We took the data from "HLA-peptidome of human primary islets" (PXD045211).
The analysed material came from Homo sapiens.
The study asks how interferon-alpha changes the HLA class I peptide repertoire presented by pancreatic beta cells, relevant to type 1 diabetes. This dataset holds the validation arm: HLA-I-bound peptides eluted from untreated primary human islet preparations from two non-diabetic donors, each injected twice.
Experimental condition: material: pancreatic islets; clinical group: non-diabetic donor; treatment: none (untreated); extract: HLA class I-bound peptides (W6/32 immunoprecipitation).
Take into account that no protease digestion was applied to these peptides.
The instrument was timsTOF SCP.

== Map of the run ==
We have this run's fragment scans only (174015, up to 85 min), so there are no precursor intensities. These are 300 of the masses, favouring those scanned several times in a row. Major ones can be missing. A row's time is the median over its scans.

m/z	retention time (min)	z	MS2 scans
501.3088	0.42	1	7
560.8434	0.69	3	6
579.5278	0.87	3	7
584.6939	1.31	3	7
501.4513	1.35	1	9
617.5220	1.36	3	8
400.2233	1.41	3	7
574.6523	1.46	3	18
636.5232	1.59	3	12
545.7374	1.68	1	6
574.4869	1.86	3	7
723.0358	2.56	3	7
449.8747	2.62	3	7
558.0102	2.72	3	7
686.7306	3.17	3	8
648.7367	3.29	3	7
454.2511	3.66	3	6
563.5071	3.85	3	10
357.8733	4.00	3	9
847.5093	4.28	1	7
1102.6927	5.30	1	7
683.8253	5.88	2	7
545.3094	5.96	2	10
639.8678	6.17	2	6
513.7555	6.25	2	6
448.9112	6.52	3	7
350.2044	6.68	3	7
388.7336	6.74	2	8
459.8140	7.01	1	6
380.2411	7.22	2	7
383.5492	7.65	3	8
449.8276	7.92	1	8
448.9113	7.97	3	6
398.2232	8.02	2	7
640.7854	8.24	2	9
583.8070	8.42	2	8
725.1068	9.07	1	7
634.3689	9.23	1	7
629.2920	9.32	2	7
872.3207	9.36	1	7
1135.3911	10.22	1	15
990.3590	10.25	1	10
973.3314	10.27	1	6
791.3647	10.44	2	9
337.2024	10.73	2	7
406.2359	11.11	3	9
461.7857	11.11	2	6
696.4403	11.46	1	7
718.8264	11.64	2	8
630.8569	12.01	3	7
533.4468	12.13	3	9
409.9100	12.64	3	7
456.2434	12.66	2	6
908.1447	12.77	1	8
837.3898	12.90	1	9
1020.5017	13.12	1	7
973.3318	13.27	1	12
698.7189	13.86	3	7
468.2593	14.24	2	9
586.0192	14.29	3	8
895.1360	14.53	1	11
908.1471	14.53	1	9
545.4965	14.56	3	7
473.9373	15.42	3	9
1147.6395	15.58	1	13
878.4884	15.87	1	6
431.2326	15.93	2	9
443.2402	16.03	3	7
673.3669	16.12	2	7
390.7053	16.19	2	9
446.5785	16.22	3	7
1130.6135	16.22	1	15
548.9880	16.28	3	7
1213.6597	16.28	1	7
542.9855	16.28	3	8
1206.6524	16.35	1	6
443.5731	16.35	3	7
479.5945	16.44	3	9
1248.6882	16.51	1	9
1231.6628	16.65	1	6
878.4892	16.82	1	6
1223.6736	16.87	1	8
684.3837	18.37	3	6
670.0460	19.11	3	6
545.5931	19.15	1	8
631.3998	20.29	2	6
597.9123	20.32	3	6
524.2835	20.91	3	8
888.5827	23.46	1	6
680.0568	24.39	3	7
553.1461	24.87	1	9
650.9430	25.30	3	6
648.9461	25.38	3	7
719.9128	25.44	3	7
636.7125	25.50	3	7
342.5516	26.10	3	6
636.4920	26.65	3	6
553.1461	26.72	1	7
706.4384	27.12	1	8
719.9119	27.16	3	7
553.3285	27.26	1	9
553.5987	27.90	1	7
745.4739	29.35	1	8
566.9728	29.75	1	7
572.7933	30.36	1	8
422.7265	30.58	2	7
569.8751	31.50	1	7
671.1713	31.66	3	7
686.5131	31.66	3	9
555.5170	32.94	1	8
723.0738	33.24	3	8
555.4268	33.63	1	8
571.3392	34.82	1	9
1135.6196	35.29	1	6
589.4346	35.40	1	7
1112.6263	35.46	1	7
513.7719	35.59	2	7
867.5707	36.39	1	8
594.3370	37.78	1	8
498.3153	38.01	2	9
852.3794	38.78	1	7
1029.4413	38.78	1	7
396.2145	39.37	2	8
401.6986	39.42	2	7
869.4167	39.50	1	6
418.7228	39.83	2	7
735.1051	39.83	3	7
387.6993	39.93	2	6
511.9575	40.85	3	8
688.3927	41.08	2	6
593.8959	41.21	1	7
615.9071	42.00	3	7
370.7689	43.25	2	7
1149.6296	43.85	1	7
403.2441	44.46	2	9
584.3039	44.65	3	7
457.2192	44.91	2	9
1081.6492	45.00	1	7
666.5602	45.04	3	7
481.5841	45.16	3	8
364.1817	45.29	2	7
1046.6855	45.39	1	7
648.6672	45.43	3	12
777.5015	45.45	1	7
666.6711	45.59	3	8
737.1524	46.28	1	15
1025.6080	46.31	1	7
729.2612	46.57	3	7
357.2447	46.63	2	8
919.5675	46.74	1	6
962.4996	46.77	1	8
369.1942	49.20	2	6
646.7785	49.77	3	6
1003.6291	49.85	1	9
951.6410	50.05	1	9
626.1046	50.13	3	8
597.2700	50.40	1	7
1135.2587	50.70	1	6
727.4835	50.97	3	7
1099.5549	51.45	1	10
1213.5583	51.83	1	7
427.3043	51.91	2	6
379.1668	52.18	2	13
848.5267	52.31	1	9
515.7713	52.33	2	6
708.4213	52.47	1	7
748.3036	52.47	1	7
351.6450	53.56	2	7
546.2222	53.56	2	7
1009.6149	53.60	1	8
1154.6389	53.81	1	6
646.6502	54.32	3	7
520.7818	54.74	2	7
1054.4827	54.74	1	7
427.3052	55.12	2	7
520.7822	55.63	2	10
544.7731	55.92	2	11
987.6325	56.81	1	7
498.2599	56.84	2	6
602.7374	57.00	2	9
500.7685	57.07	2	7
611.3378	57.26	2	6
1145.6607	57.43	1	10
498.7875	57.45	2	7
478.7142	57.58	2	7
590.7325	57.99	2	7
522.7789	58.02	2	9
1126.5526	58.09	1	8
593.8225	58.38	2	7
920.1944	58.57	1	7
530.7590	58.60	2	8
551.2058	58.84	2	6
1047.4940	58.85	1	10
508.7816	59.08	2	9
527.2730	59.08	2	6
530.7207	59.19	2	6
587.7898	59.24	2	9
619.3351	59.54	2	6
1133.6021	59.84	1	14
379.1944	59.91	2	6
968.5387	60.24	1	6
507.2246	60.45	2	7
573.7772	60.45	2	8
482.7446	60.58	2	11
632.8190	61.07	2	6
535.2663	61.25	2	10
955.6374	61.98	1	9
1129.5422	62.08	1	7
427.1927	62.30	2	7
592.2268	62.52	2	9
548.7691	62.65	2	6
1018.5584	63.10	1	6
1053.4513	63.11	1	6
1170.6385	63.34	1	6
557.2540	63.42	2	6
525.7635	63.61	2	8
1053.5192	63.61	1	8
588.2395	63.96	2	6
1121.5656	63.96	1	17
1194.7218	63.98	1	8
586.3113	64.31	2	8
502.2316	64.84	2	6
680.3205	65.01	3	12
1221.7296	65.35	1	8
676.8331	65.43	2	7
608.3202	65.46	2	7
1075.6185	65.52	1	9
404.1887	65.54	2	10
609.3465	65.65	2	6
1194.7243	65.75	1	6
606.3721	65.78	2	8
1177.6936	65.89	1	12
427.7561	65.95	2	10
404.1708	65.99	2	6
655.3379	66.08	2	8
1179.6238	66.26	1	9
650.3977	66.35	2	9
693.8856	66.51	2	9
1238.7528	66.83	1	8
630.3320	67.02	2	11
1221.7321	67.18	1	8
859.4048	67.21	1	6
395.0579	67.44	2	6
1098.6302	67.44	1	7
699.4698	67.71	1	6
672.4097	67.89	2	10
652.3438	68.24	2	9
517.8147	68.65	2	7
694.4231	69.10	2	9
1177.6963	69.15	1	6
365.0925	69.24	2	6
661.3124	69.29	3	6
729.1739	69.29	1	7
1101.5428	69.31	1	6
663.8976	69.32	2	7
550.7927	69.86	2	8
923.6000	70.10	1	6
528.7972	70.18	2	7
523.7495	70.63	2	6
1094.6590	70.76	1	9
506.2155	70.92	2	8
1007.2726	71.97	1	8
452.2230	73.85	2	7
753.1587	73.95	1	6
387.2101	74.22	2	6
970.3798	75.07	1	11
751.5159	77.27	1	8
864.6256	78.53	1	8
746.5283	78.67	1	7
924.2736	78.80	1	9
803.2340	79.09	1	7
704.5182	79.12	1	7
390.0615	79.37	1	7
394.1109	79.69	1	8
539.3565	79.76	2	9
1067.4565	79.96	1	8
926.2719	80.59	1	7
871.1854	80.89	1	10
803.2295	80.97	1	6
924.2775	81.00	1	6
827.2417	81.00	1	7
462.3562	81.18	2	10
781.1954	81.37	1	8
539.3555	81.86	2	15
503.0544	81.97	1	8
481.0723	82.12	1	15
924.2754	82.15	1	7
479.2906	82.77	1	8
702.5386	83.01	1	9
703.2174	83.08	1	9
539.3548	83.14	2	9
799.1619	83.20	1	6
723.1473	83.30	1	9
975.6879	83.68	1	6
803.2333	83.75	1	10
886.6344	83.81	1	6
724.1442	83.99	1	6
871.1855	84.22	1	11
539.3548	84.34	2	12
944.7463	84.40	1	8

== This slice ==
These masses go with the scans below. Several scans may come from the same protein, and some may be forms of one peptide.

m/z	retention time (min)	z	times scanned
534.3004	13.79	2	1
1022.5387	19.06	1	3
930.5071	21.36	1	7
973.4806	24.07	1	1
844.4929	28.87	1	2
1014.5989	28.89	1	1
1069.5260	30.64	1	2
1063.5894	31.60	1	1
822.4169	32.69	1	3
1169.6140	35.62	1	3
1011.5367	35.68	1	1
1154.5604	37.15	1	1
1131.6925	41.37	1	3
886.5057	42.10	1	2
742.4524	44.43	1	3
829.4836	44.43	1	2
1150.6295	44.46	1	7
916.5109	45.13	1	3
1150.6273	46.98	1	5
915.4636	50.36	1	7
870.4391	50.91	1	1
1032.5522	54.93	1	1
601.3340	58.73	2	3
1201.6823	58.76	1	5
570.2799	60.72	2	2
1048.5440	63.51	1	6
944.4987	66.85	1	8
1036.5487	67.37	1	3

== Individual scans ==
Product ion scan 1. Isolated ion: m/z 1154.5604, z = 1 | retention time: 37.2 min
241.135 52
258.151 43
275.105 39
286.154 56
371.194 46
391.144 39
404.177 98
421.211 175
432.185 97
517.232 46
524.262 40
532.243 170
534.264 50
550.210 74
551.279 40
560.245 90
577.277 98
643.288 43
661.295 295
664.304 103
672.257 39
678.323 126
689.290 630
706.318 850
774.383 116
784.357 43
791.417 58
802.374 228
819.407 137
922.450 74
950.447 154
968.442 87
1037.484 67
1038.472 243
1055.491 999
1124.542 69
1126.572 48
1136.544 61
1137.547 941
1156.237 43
Candidate: REYQELMSV
Conf.: 99%
Next best: none
Source protein: Keratin, type II cytoskeletal 7 (KRT7, P08729) (or a close relative)
Peak labels: 286.154 [b2 +RE], 577.277 [b4 +YQ], 706.318 [b5 +E], 819.407 [b6 +L], 950.447 [b7 +M], 1037.484 [b8 +S], 560.245 [b4-NH3], 689.290 [b5-NH3], 802.374 [b6-NH3], 678.323 [a5], 791.417 [a6], 922.450 [a7], 1136.544 [precursor-H2O], 1137.547 [precursor-NH3], 371.194 [internal QEL], 534.264 [internal YQEL]

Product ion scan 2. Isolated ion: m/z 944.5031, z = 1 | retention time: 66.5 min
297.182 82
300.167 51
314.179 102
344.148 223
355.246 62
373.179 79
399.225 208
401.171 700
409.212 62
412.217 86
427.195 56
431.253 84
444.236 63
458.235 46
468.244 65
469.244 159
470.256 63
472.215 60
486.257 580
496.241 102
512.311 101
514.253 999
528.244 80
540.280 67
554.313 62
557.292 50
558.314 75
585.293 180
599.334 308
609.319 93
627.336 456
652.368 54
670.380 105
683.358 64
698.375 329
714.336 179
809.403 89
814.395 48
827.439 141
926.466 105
Candidate: DLDGIIAEV
Conf.: 99%
Next best: none
Source protein: Keratin, type II cytoskeletal 7 (KRT7, P08729) (or a close relative)
Peak labels: 431.253 [y4], 344.148 [b3 +DLD], 401.171 [b4 +G], 514.253 [b5 +I], 627.336 [b6 +I], 698.375 [b7 +A], 496.241 [b5-H2O], 609.319 [b6-H2O], 809.403 [b8-H2O], 373.179 [a4], 486.257 [a5], 670.380 [a7], 399.225 [internal LDGI]

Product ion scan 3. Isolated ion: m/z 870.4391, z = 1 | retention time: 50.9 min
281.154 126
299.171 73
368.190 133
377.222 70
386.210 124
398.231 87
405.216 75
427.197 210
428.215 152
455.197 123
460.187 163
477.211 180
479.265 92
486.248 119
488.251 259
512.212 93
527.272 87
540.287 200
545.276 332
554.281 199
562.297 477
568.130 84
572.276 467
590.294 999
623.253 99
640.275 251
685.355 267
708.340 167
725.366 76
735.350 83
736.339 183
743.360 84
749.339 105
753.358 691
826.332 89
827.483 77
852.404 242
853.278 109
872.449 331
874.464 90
Candidate: GQISGFYV
Conf.: 99%
Next best: none
Source protein: Ferroptosis suppressor protein 1 (AIFM2, Q9BRQ8)
Peak labels: 281.154 [y2 +YV], 428.215 [y3 +F], 572.276 [y5 +SG], 685.355 [y6 +I], 299.171 [b3 +GQI], 386.210 [b4 +S], 590.294 [b6 +GF], 753.358 [b7 +Y], 368.190 [b4-H2O], 735.350 [b7-H2O], 736.339 [b7-NH3], 562.297 [a6], 725.366 [a7], 852.404 [precursor-H2O], 405.216 [internal ISGF], 455.197 [internal SGFY]

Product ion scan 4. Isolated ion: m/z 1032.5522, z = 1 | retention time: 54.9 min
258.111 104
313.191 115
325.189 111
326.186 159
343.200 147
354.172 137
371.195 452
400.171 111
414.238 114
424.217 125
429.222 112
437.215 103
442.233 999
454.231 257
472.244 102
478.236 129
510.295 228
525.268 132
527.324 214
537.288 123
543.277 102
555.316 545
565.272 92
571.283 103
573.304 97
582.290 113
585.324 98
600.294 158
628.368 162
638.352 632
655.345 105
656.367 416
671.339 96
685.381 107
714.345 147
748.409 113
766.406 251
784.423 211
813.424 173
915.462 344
Candidate: ALQELTQMV
Conf.: 99%
Next best: none
Source protein: Protein capicua homolog (CIC, Q96RK0)
Peak labels: 478.236 [y4], 313.191 [b3 +ALQ], 442.233 [b4 +E], 555.316 [b5 +L], 656.367 [b6 +T], 784.423 [b7 +Q], 915.462 [b8 +M], 573.304 [y5-H2O], 424.217 [b4-H2O], 638.352 [b6-H2O], 766.406 [b7-H2O], 414.238 [a4], 527.324 [a5], 628.368 [a6], 258.111 [internal QE], 325.189 [internal LTQ-H2O], 343.200 [internal LTQ], 371.195 [internal LQE], 472.244 [internal QELT]

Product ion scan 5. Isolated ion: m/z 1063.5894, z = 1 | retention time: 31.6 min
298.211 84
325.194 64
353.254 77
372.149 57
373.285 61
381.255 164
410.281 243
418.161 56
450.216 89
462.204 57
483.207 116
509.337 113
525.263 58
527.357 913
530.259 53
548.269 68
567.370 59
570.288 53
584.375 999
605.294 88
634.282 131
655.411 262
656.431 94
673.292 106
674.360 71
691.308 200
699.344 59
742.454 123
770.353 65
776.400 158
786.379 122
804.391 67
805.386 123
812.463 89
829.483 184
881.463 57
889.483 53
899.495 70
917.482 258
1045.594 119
Candidate: FSSSAGPGLLK
Conf.: 99%
Next best: none
Source protein: Keratin, type II cytoskeletal 7 (KRT7, P08729) (or a close relative)
Peak labels: 373.285 [y3 +LLK], 527.357 [y5 +PG], 584.375 [y6 +G], 655.411 [y7 +A], 742.454 [y8 +S], 829.483 [y9 +S], 634.282 [b7], 691.308 [b8 +G], 804.391 [b9 +L], 917.482 [b10 +L], 567.370 [y6-NH3], 812.463 [y9-NH3], 462.204 [b5-H2O], 673.292 [b8-H2O], 786.379 [b9-H2O], 899.495 [b10-H2O], 776.400 [a9], 889.483 [a10], 1045.594 [precursor-H2O], 325.194 [internal GPGL], 381.255 [internal PGLL]

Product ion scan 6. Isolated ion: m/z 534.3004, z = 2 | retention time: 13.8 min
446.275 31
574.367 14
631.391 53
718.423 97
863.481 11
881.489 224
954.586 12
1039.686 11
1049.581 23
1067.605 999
Candidate: SVYSGKGLTR
Conf.: 99%
Next best: none
Source protein: DNA-binding protein RFX6 (RFX6, Q8HWS3)
Peak labels: 446.275 [y4], 574.367 [y5 +K], 631.391 [y6 +G], 718.423 [y7 +S], 881.489 [y8 +Y], 863.481 [y8-H2O]

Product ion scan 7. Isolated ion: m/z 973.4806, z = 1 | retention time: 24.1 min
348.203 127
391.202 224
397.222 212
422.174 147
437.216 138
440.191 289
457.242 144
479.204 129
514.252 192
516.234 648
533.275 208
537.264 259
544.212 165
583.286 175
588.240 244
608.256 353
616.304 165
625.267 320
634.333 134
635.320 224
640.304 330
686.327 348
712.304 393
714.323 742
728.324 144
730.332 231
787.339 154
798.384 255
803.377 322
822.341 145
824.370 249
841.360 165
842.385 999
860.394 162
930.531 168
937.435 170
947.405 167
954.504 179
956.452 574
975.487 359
Candidate: GIYGEGHQI
Conf.: 99%
Next best: none
Source protein: 3 beta-hydroxysteroid dehydrogenase type 7 (HSD3B7, Q9H2F3)
Peak labels: 397.222 [y3 +HQI], 583.286 [y5 +EG], 640.304 [y6 +G], 803.377 [y7 +Y], 391.202 [b4], 714.323 [b7 +EGH], 842.385 [b8 +Q], 437.216 [y4-NH3], 824.370 [b8-H2O], 686.327 [a7], 956.452 [precursor-NH3]

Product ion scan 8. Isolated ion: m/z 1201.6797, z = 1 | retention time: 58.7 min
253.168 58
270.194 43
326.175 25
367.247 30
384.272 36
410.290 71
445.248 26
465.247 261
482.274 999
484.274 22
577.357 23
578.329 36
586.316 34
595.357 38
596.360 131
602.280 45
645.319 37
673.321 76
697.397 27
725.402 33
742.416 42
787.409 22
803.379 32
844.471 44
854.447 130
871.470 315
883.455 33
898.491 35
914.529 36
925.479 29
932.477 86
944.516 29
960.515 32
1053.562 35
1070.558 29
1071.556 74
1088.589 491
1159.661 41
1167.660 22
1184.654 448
Candidate: RLPDIFEAQI
Conf.: 99%
Next best: none
Source protein: Keratin, type II cytoskeletal 7 (KRT7, P08729) (or a close relative)
Peak labels: 932.477 [y8], 270.194 [b2 +RL], 367.247 [b3 +P], 482.274 [b4 +D], 595.357 [b5 +I], 871.470 [b7 +FE], 1070.558 [b9 +AQ], 578.329 [b5-NH3], 725.402 [b6-NH3], 854.447 [b7-NH3], 925.479 [b8-NH3], 326.175 [internal LPD], 602.280 [internal PDIFE], 673.321 [internal PDIFEA]

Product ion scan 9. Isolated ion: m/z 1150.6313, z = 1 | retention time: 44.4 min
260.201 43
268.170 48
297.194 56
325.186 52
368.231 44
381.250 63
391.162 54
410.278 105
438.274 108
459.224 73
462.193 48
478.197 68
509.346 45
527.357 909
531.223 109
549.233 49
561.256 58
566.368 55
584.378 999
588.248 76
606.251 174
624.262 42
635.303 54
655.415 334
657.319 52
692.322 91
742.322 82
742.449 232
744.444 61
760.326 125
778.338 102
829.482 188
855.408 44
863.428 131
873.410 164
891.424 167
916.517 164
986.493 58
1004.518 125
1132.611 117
Compared with scan 5, this peptide measures about 87.04 Da heavier. Recurring here: scan 5's y5, y6, y7, y8 and y9. Moved by the same mass: scan 5's b8 to 778.338 (b9 here), b9 to 891.424 (b10 here), b10 to 1004.518 (b11 here).
Candidate: SFSSSAGPGLLK
Conf.: 99%
Next best: none
Source protein: Keratin, type II cytoskeletal 7 (KRT7, P08729) (or a close relative)
Peak labels: 260.201 [y2 +LK], 527.357 [y5 +PGL], 584.378 [y6 +G], 655.415 [y7 +A], 742.449 [y8 +S], 829.482 [y9 +S], 916.517 [y10 +S], 624.262 [b7], 778.338 [b9 +PG], 891.424 [b10 +L], 1004.518 [b11 +L], 549.233 [b6-H2O], 606.251 [b7-H2O], 760.326 [b9-H2O], 873.410 [b10-H2O], 986.493 [b11-H2O], 863.428 [a10], 1132.611 [precursor-H2O], 268.170 [internal PGL], 325.186 [internal GPGL], 381.250 [internal PGLL]

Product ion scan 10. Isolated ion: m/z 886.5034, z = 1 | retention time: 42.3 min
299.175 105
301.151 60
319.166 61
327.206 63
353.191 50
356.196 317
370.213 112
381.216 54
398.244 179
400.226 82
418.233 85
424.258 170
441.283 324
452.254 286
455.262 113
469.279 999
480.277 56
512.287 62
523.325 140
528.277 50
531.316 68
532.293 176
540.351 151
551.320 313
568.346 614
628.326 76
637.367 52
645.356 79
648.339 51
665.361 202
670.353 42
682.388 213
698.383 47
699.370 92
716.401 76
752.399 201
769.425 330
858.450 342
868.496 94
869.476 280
Candidate: AVANIVNSV
Conf.: 99%
Next best: none
Source protein: Ferroptosis suppressor protein 1 (AIFM2, Q9BRQ8)
Peak labels: 319.166 [y3 +NSV], 418.233 [y4 +V], 531.316 [y5 +I], 645.356 [y6 +N], 716.401 [y7 +A], 356.196 [b4], 469.279 [b5 +I], 568.346 [b6 +V], 682.388 [b7 +N], 769.425 [b8 +S], 301.151 [y3-H2O], 400.226 [y4-H2O], 628.326 [y6-NH3], 698.383 [y7-H2O], 699.370 [y7-NH3], 452.254 [b5-NH3], 551.320 [b6-NH3], 665.361 [b7-NH3], 752.399 [b8-NH3], 441.283 [a5], 540.351 [a6], 868.496 [precursor-H2O], 869.476 [precursor-NH3], 299.175 [internal ANI], 327.206 [internal NIV], 398.244 [internal VANI]

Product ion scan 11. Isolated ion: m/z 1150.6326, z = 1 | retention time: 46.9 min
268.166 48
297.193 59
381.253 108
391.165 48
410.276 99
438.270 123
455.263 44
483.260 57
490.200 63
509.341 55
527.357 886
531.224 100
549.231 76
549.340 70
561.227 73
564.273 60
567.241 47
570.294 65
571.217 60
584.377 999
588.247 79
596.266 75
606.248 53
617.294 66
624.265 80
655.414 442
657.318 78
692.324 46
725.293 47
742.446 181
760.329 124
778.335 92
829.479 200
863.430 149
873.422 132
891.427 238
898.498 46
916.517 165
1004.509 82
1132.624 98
Same precursor as scan 9, but 2 min later. The peaks in common include scan 9's b10, b11, y5, y6, y7, y8, y9 and y10.
Candidate: SFSSSAGPGLLK
Conf.: 99%
Next best: none
Source protein: Keratin, type II cytoskeletal 7 (KRT7, P08729) (or a close relative)
Peak labels: 527.357 [y5], 584.377 [y6 +G], 655.414 [y7 +A], 742.446 [y8 +S], 829.479 [y9 +S], 916.517 [y10 +S], 567.241 [b6], 624.265 [b7 +G], 778.335 [b9 +PG], 891.427 [b10 +L], 1004.509 [b11 +L], 898.498 [y10-H2O], 549.231 [b6-H2O], 606.248 [b7-H2O], 760.329 [b9-H2O], 873.422 [b10-H2O], 596.266 [a7], 863.430 [a10], 268.166 [internal PGL], 381.253 [internal PGLL]

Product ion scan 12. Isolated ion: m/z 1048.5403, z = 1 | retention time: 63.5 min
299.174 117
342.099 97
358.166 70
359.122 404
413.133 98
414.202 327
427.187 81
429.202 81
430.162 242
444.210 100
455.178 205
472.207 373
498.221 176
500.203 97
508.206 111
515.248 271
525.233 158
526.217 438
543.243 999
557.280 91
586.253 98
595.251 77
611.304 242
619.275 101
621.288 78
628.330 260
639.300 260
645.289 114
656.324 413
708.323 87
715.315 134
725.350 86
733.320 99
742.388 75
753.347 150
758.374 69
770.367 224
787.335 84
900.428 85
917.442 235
Candidate: ALNDEINFL
Conf.: 99%
Next best: none
Source protein: Keratin, type II cytoskeletal 7 (KRT7, P08729) (or a close relative)
Peak labels: 299.174 [b3 +ALN], 414.202 [b4 +D], 543.243 [b5 +E], 656.324 [b6 +I], 770.367 [b7 +N], 917.442 [b8 +F], 525.233 [b5-H2O], 526.217 [b5-NH3], 639.300 [b6-NH3], 753.347 [b7-NH3], 900.428 [b8-NH3], 515.248 [a5], 628.330 [a6], 358.166 [internal DEI], 359.122 [internal NDE], 472.207 [internal LNDE]

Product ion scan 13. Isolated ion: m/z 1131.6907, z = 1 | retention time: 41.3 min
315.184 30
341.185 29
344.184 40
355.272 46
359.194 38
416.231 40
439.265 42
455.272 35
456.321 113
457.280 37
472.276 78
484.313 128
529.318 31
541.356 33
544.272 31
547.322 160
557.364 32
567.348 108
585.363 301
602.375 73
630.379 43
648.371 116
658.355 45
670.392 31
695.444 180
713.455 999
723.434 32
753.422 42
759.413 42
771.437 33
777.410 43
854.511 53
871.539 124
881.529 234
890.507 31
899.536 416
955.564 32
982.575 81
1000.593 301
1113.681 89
Candidate: KLLETKWTL
Conf.: 99%
Next best: none
Source protein: Keratin, type II cytoskeletal 7 (KRT7, P08729) (or a close relative)
Peak labels: 547.322 [y4], 648.371 [y5 +T], 777.410 [y6 +E], 890.507 [y7 +L], 355.272 [b3 +KLL], 484.313 [b4 +E], 585.363 [b5 +T], 713.455 [b6 +K], 899.536 [b7 +W], 1000.593 [b8 +T], 529.318 [y4-H2O], 759.413 [y6-H2O], 567.348 [b5-H2O], 695.444 [b6-H2O], 881.529 [b7-H2O], 982.575 [b8-H2O], 456.321 [a4], 557.364 [a5], 871.539 [a7], 1113.681 [precursor-H2O], 315.184 [internal KW], 341.185 [internal ETK-H2O], 344.184 [internal LET], 359.194 [internal ETK], 416.231 [internal TKW], 472.276 [internal LETK]

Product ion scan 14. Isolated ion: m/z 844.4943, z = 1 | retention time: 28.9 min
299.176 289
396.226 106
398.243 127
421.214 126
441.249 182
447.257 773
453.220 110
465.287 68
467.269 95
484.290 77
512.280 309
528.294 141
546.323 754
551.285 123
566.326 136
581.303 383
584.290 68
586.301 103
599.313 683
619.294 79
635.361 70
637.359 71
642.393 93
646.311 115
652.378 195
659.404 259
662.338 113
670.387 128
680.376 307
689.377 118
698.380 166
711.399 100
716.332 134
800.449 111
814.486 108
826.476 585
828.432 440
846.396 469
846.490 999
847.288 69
Candidate: ANIVNSVK
Conf.: 99%
Next best: none
Source protein: Ferroptosis suppressor protein 1 (AIFM2, Q9BRQ8)
Peak labels: 447.257 [y4], 546.323 [y5 +V], 659.404 [y6 +I], 299.176 [b3 +ANI], 398.243 [b4 +V], 512.280 [b5 +N], 599.313 [b6 +S], 698.380 [b7 +V], 642.393 [y6-NH3], 581.303 [b6-H2O], 680.376 [b7-H2O], 484.290 [a5], 670.387 [a7], 826.476 [precursor-H2O], 441.249 [internal NIVN]

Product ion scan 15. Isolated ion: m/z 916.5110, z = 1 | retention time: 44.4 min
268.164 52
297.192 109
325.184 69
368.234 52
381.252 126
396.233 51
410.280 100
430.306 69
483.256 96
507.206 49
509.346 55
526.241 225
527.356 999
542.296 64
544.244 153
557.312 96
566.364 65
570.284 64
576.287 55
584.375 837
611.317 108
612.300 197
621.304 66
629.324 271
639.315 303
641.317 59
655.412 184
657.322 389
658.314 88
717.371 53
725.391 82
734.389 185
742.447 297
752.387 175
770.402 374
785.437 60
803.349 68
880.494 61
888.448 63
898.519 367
Against scan 5, this peptide measures about 147.08 Da lighter. The peaks in common include that scan's y5, y6, y7 and y8. Moved by the same mass: scan 5's b9 to 657.322 (b8 here), b10 to 770.402 (b9 here).
Candidate: SSSAGPGLLK
Conf.: 99%
Next best: none
Source protein: Keratin, type II cytoskeletal 7 (KRT7, P08729) (or a close relative)
Peak labels: 430.306 [y4], 527.356 [y5 +P], 584.375 [y6 +G], 655.412 [y7 +A], 742.447 [y8 +S], 544.244 [b7], 657.322 [b8 +L], 770.402 [b9 +L], 526.241 [b7-H2O], 639.315 [b8-H2O], 752.387 [b9-H2O], 629.324 [a8], 898.519 [precursor-H2O], 268.164 [internal PGL], 325.184 [internal GPGL], 381.252 [internal PGLL], 658.314 [b8 13C]

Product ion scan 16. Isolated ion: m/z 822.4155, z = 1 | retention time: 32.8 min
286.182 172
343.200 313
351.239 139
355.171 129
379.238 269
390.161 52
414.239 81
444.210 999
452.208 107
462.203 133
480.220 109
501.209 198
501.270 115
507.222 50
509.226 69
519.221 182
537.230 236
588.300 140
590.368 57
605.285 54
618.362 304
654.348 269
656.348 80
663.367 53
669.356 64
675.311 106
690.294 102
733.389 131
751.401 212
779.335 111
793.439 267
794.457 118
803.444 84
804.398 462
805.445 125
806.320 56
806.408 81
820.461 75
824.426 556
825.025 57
Relative to scan 5, this peptide measures about 241.17 Da lighter. Shifted by that mass: scan 5's y5 to 286.182 (y3 here), y6 to 343.200 (y4 here), y7 to 414.239 (y5 here), y8 to 501.270 (y6 here), y9 to 588.300 (y7 here).
Candidate: FSSSAGPGL
Conf.: 95%
Next best: none
Source protein: Keratin, type II cytoskeletal 7 (KRT7, P08729) (or a close relative)
Peak labels: 286.182 [y3 +PGL], 343.200 [y4 +G], 414.239 [y5 +A], 501.270 [y6 +S], 588.300 [y7 +S], 675.311 [y8 +S], 480.220 [b5], 537.230 [b6 +G], 462.203 [b5-H2O], 519.221 [b6-H2O], 804.398 [precursor-H2O]
Probable co-eluting peptide: APPLPAADA, charge 1, m/z 822.45; its peaks: 379.238 [b4], 444.210 [y5], 618.362 [b7], 654.348 [y7], 733.389 [b8], 751.401 [y8]

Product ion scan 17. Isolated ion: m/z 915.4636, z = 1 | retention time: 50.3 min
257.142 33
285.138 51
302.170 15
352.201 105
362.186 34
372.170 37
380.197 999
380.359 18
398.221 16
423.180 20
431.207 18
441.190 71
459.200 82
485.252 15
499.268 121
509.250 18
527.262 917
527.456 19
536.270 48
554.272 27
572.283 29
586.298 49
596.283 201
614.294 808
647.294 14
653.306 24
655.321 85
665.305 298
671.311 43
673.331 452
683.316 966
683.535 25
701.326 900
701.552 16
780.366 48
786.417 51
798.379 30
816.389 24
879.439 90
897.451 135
Candidate: (ac)-SIHFSSPV
Conf.: 99%
Next best: none
Source protein: Keratin, type II cytoskeletal 7 (KRT7, P08729) (or a close relative)
Peak labels: 302.170 [y3 +SPV], 536.270 [y5 +FS], 673.331 [y6 +H], 786.417 [y7 +I], 380.197 [b3 +(ac)-SIH], 527.262 [b4 +F], 614.294 [b5 +S], 701.326 [b6 +S], 798.379 [b7 +P], 655.321 [y6-H2O], 509.250 [b4-H2O], 596.283 [b5-H2O], 683.316 [b6-H2O], 780.366 [b7-H2O], 352.201 [a3], 499.268 [a4], 586.298 [a5], 897.451 [precursor-H2O], 257.142 [internal HF-CO], 285.138 [internal HF], 372.170 [internal HFS], 398.221 [internal IHF], 459.200 [internal HFSS], 485.252 [internal IHFS]

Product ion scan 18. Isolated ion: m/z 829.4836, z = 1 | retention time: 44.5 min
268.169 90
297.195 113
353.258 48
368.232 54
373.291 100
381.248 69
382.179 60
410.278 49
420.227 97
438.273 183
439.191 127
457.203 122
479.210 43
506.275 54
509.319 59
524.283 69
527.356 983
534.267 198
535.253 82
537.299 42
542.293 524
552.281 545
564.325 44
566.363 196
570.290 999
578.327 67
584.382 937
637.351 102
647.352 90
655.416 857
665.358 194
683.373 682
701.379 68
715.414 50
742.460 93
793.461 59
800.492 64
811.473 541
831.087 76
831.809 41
Relative to scan 15, the neutral mass is about 87.03 Da lighter. Shared peaks include that scan's y5, y6, y7 and y8. Shifted by that mass: scan 15's b8 to 570.290 (b7 here), b9 to 683.373 (b8 here).
Candidate: SSAGPGLLK
Conf.: 99%
Next best: none
Source protein: Keratin, type II cytoskeletal 7 (KRT7, P08729) (or a close relative)
Peak labels: 373.291 [y3 +LLK], 527.356 [y5 +PG], 584.382 [y6 +G], 655.416 [y7 +A], 742.460 [y8 +S], 457.203 [b6], 570.290 [b7 +L], 683.373 [b8 +L], 382.179 [b5-H2O], 439.191 [b6-H2O], 552.281 [b7-H2O], 665.358 [b8-H2O], 542.293 [a7], 811.473 [precursor-H2O], 268.169 [internal PGL], 381.248 [internal PGLL]

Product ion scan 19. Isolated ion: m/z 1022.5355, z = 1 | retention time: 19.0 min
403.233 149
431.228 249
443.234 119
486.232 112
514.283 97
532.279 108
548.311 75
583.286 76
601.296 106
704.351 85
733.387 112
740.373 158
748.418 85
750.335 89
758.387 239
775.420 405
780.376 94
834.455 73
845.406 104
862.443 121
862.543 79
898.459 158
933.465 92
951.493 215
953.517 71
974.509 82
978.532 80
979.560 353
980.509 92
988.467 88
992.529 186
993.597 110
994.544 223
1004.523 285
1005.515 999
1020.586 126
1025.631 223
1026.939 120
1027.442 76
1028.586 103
Candidate: SPVFTSRSAA
Conf.: 99%
Next best: none
Source protein: Keratin, type II cytoskeletal 7 (KRT7, P08729) (or a close relative)
Peak labels: 431.228 [b4], 532.279 [b5 +T], 775.420 [b7 +SR], 862.443 [b8 +S], 933.465 [b9 +A], 601.296 [b6-H2O], 758.387 [b7-NH3], 845.406 [b8-NH3], 403.233 [a4], 834.455 [a8], 1004.523 [precursor-H2O], 1005.515 [precursor-NH3]

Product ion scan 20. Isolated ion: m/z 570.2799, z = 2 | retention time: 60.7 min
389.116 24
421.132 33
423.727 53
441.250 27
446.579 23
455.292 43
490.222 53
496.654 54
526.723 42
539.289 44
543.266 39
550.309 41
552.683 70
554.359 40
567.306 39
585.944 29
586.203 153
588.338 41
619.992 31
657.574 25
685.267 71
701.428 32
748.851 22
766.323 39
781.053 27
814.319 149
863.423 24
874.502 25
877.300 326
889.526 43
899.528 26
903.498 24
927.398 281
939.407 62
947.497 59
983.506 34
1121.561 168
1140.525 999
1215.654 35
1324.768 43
Candidate: VIIDIFCVCD
Conf.: 95%
Next best: none
Source protein: DNA-binding protein RFX6 (RFX6, Q8HWS3)
Peak labels: 586.203 [y5], 814.319 [y7 +DI], 927.398 [y8 +I], 554.359 [b5], 701.428 [b6 +F], 903.498 [b8 +CV], 455.292 [internal IIDI]

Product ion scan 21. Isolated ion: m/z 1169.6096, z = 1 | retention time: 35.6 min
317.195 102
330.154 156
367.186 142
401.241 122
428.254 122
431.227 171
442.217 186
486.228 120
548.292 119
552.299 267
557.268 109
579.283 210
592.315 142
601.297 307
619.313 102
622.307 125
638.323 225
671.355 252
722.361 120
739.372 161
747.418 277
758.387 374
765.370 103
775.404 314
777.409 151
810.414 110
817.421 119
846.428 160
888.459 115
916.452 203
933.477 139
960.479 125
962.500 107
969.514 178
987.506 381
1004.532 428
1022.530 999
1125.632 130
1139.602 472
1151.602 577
Compared with scan 19, the neutral mass is about 147.07 Da heavier. Recurring here: that scan's b4, b7 and b9.
Candidate: SPVFTSRSAAF
Conf.: 99%
Next best: none
Source protein: Keratin, type II cytoskeletal 7 (KRT7, P08729) (or a close relative)
Peak labels: 638.323 [y6], 739.372 [y7 +T], 431.227 [b4], 619.313 [b6 +TS], 775.404 [b7 +R], 933.477 [b9 +SA], 601.297 [b6-H2O], 758.387 [b7-NH3], 916.452 [b9-NH3], 747.418 [a7]

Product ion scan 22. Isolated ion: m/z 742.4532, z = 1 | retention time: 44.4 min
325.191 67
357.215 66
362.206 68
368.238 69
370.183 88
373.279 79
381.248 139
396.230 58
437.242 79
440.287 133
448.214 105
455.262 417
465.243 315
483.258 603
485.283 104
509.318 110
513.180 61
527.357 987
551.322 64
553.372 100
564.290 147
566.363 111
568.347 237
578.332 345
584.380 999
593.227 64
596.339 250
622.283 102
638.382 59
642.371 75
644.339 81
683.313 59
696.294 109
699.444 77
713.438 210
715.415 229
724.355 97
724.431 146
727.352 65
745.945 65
Compared with scan 18, the neutral mass is about 87.03 Da lighter. Recurring here: that scan's y5 and y6. Shifted by that mass: scan 18's b7 to 483.258 (b6 here), b8 to 596.339 (b7 here).
Candidate: SAGPGLLK
Conf.: 99%
Next best: none
Source protein: Keratin, type II cytoskeletal 7 (KRT7, P08729) (or a close relative)
Peak labels: 373.279 [y3 +LLK], 527.357 [y5 +PG], 584.380 [y6 +G], 370.183 [b5], 483.258 [b6 +L], 596.339 [b7 +L], 638.382 [y7-NH3], 465.243 [b6-H2O], 578.332 [b7-H2O], 455.262 [a6], 568.347 [a7], 724.431 [precursor-H2O], 325.191 [internal GPGL], 381.248 [internal PGLL]

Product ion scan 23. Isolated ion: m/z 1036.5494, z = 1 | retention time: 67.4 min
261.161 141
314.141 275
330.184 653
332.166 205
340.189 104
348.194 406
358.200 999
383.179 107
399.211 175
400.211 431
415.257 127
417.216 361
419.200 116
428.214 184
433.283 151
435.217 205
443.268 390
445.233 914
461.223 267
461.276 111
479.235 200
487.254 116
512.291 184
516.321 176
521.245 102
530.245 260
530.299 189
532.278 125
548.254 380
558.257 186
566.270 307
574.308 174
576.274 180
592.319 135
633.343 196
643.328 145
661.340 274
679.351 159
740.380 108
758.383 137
Candidate: FLSIMSPEI
Conf.: 99%
Next best: none
Source protein: Protein capicua homolog (CIC, Q96RK0)
Peak labels: 358.200 [y3 +PEI], 445.233 [y4 +S], 576.274 [y5 +M], 261.161 [b2 +FL], 348.194 [b3 +S], 461.276 [b4 +I], 592.319 [b5 +M], 679.351 [b6 +S], 340.189 [y3-H2O], 558.257 [y5-H2O], 443.268 [b4-H2O], 574.308 [b5-H2O], 661.340 [b6-H2O], 433.283 [a4], 314.141 [internal SPE], 332.166 [internal SIM], 419.200 [internal SIMS]

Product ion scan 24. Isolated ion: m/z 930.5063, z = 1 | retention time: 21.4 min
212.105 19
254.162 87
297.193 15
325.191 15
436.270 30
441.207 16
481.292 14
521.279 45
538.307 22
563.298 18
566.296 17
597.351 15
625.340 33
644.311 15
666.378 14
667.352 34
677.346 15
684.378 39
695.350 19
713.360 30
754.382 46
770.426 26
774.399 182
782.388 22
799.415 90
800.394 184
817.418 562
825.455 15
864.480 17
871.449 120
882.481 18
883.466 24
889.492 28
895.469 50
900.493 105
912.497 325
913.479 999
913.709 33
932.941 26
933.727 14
Candidate: RPGGLGSSSL
Conf.: 99%
Next best: none
Source protein: Keratin, type II cytoskeletal 7 (KRT7, P08729) (or a close relative)
Peak labels: 563.298 [y6], 677.346 [y8 +GG], 774.399 [y9 +P], 254.162 [b2 +RP], 481.292 [b5 +GGL], 538.307 [b6 +G], 625.340 [b7 +S], 799.415 [b9 +SS], 521.279 [b6-NH3], 695.350 [b8-NH3], 782.388 [b9-NH3], 597.351 [a7], 912.497 [precursor-H2O], 913.479 [precursor-NH3], 212.105 [internal PGG], 325.191 [internal PGGL]

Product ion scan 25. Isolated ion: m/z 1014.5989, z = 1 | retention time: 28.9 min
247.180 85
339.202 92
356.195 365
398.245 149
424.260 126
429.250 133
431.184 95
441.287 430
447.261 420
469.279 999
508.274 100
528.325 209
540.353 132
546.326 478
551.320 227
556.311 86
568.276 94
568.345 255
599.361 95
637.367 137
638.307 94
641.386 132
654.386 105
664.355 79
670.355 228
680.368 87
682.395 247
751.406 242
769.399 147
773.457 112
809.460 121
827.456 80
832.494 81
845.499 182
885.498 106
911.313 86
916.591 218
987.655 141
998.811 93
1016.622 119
Compared with scan 10, the neutral mass is about 128.10 Da heavier. Recurring here: that scan's b4, b5, b6 and b7. Moved by the same mass: scan 10's y3 to 447.261 (y4 here), y4 to 546.326 (y5 here), y6 to 773.457 (y7 here).
Candidate: AVANIVNSVK
Conf.: 99%
Next best: none
Source protein: Ferroptosis suppressor protein 1 (AIFM2, Q9BRQ8)
Peak labels: 447.261 [y4], 546.326 [y5 +V], 773.457 [y7 +NI], 356.195 [b4], 469.279 [b5 +I], 568.345 [b6 +V], 682.395 [b7 +N], 429.250 [y4-H2O], 528.325 [y5-H2O], 641.386 [y6-H2O], 827.456 [y8-NH3], 551.320 [b6-NH3], 751.406 [b8-H2O], 441.287 [a5], 540.353 [a6], 398.245 [internal VANI]

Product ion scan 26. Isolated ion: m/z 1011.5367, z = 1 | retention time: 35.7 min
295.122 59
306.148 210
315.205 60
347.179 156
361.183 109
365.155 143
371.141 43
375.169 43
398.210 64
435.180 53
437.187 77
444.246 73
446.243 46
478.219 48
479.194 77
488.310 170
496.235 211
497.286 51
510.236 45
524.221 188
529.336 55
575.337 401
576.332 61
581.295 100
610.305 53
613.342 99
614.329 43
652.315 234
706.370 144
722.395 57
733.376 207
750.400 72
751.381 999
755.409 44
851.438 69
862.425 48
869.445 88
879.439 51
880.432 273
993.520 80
Candidate: AAYMSKVEL
Conf.: 98%
Next best: none
Source protein: Keratin, type II cytoskeletal 7 (KRT7, P08729) (or a close relative)
Peak labels: 488.310 [y4], 575.337 [y5 +S], 706.370 [y6 +M], 869.445 [y7 +Y], 306.148 [b3 +AAY], 437.187 [b4 +M], 524.221 [b5 +S], 652.315 [b6 +K], 751.381 [b7 +V], 880.432 [b8 +E], 851.438 [y7-H2O], 733.376 [b7-H2O], 862.425 [b8-H2O], 993.520 [precursor-H2O], 315.205 [internal SKV], 347.179 [internal MSK], 444.246 [internal SKVE], 446.243 [internal MSKV], 510.236 [internal YMSK], 576.332 [y5 13C]

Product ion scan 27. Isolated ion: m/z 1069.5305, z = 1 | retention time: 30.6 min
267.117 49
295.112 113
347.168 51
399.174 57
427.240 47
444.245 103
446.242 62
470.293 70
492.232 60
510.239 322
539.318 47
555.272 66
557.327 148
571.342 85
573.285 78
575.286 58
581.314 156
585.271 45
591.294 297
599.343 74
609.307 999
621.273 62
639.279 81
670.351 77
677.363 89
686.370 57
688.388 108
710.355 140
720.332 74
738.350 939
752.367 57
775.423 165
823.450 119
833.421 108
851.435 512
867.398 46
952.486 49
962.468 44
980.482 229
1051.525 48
Candidate: YMSKVELEA
Conf.: 99%
Next best: none
Source protein: Keratin, type II cytoskeletal 7 (KRT7, P08729) (or a close relative)
Peak labels: 688.388 [y6], 775.423 [y7 +S], 295.112 [b2 +YM], 510.239 [b4 +SK], 609.307 [b5 +V], 738.350 [b6 +E], 851.435 [b7 +L], 980.482 [b8 +E], 492.232 [b4-H2O], 591.294 [b5-H2O], 833.421 [b7-H2O], 962.468 [b8-H2O], 267.117 [a2], 581.314 [a5], 710.355 [a6], 823.450 [a7], 952.486 [a8], 444.245 [internal SKVE], 446.242 [internal MSKV], 470.293 [internal KVEL]

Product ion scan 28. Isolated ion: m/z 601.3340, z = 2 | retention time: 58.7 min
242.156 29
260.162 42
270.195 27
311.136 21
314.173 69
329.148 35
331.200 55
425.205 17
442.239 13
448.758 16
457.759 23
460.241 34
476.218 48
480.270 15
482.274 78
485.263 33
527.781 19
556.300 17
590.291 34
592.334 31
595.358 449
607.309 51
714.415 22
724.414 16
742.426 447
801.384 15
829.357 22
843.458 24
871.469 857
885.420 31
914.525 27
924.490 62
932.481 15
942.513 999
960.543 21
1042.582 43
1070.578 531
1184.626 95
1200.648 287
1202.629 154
The same neutral mass as scan 8, in a different charge state and at about the same time. Recurring here: that scan's b2, b4, b5, b7, b9 and y8.
Candidate: RLPDIFEAQI
Conf.: 99%
Next best: none
Source protein: Keratin, type II cytoskeletal 7 (KRT7, P08729) (or a close relative)
Peak labels: 260.162 [y2 +QI], 331.200 [y3 +A], 460.241 [y4 +E], 607.309 [y5 +F], 932.481 [y8 +PDI], 270.195 [b2 +RL], 482.274 [b4 +PD], 595.358 [b5 +I], 742.426 [b6 +F], 871.469 [b7 +E], 942.513 [b8 +A], 1070.578 [b9 +Q], 314.173 [y3-NH3], 442.239 [y4-H2O], 590.291 [y5-NH3], 724.414 [b6-H2O], 924.490 [b8-H2O], 914.525 [a8], 1042.582 [a9], 592.334 [precursor-H2O²⁺], 311.136 [internal EAQ-H2O], 329.148 [internal EAQ], 476.218 [internal FEAQ]

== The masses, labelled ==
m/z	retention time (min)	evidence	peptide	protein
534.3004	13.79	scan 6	SVYSGKGLTR	RFX6
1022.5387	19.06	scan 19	SPVFTSRSAA	KRT7 (or a close relative)
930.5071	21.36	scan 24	RPGGLGSSSL	KRT7 (or a close relative)
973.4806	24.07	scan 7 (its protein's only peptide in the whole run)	GIYGEGHQI	HSD3B7 (rests on one peptide)
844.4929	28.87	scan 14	ANIVNSVK	AIFM2
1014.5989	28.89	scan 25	AVANIVNSVK	AIFM2
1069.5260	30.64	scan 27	YMSKVELEA	KRT7 (or a close relative)
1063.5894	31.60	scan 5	FSSSAGPGLLK	KRT7 (or a close relative)
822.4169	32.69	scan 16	FSSSAGPGL	KRT7 (or a close relative)
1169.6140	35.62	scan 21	SPVFTSRSAAF	KRT7 (or a close relative)
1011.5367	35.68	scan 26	AAYMSKVEL	KRT7 (or a close relative)
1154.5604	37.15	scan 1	REYQELMSV	KRT7 (or a close relative)
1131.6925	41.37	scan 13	KLLETKWTL	KRT7 (or a close relative)
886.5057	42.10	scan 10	AVANIVNSV	AIFM2
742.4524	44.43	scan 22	SAGPGLLK	KRT7 (or a close relative)
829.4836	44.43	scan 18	SSAGPGLLK	KRT7 (or a close relative)
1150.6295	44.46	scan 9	SFSSSAGPGLLK	KRT7 (or a close relative)
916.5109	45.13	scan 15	SSSAGPGLLK	KRT7 (or a close relative)
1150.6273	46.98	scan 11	SFSSSAGPGLLK	KRT7 (or a close relative)
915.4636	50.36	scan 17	(ac)-SIHFSSPV	KRT7 (or a close relative)
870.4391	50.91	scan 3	GQISGFYV	AIFM2
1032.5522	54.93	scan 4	ALQELTQMV	CIC
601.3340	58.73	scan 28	RLPDIFEAQI	KRT7 (or a close relative)
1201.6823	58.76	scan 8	RLPDIFEAQI	KRT7 (or a close relative)
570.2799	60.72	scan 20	VIIDIFCVCD	RFX6
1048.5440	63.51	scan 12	ALNDEINFL	KRT7 (or a close relative)
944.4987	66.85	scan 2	DLDGIIAEV	KRT7 (or a close relative)
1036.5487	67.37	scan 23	FLSIMSPEI	CIC

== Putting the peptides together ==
- Scans 1, 2, 5, 8, 9, 11, 12, 13, 15, 16, 17, 18, 19, 21, 22, 24, 26, 27 and 28: 17 peptides of Keratin, type II cytoskeletal 7 (KRT7, P08729). These scans cover residues 2-17, 30-39, 117-125, 136-145, 203-213, 217-225, 256-264, 373-381 and 442-453 of its 469 residues. 1 of the peptides could also come from a close relative.
- Scans 3, 10, 14 and 25: 4 peptides of Ferroptosis suppressor protein 1 (AIFM2, Q9BRQ8). These scans cover residues 305-314 and 339-346 of its 373 residues.
- Scans 4 and 23: 2 peptides of Protein capicua homolog (CIC, Q96RK0). These scans cover residues 1061-1069 and 1281-1289 of its 2517 residues.
- Scans 6 and 20: 2 peptides of DNA-binding protein RFX6 (RFX6, Q8HWS3). These scans cover residues 206-215 and 310-319 of its 928 residues.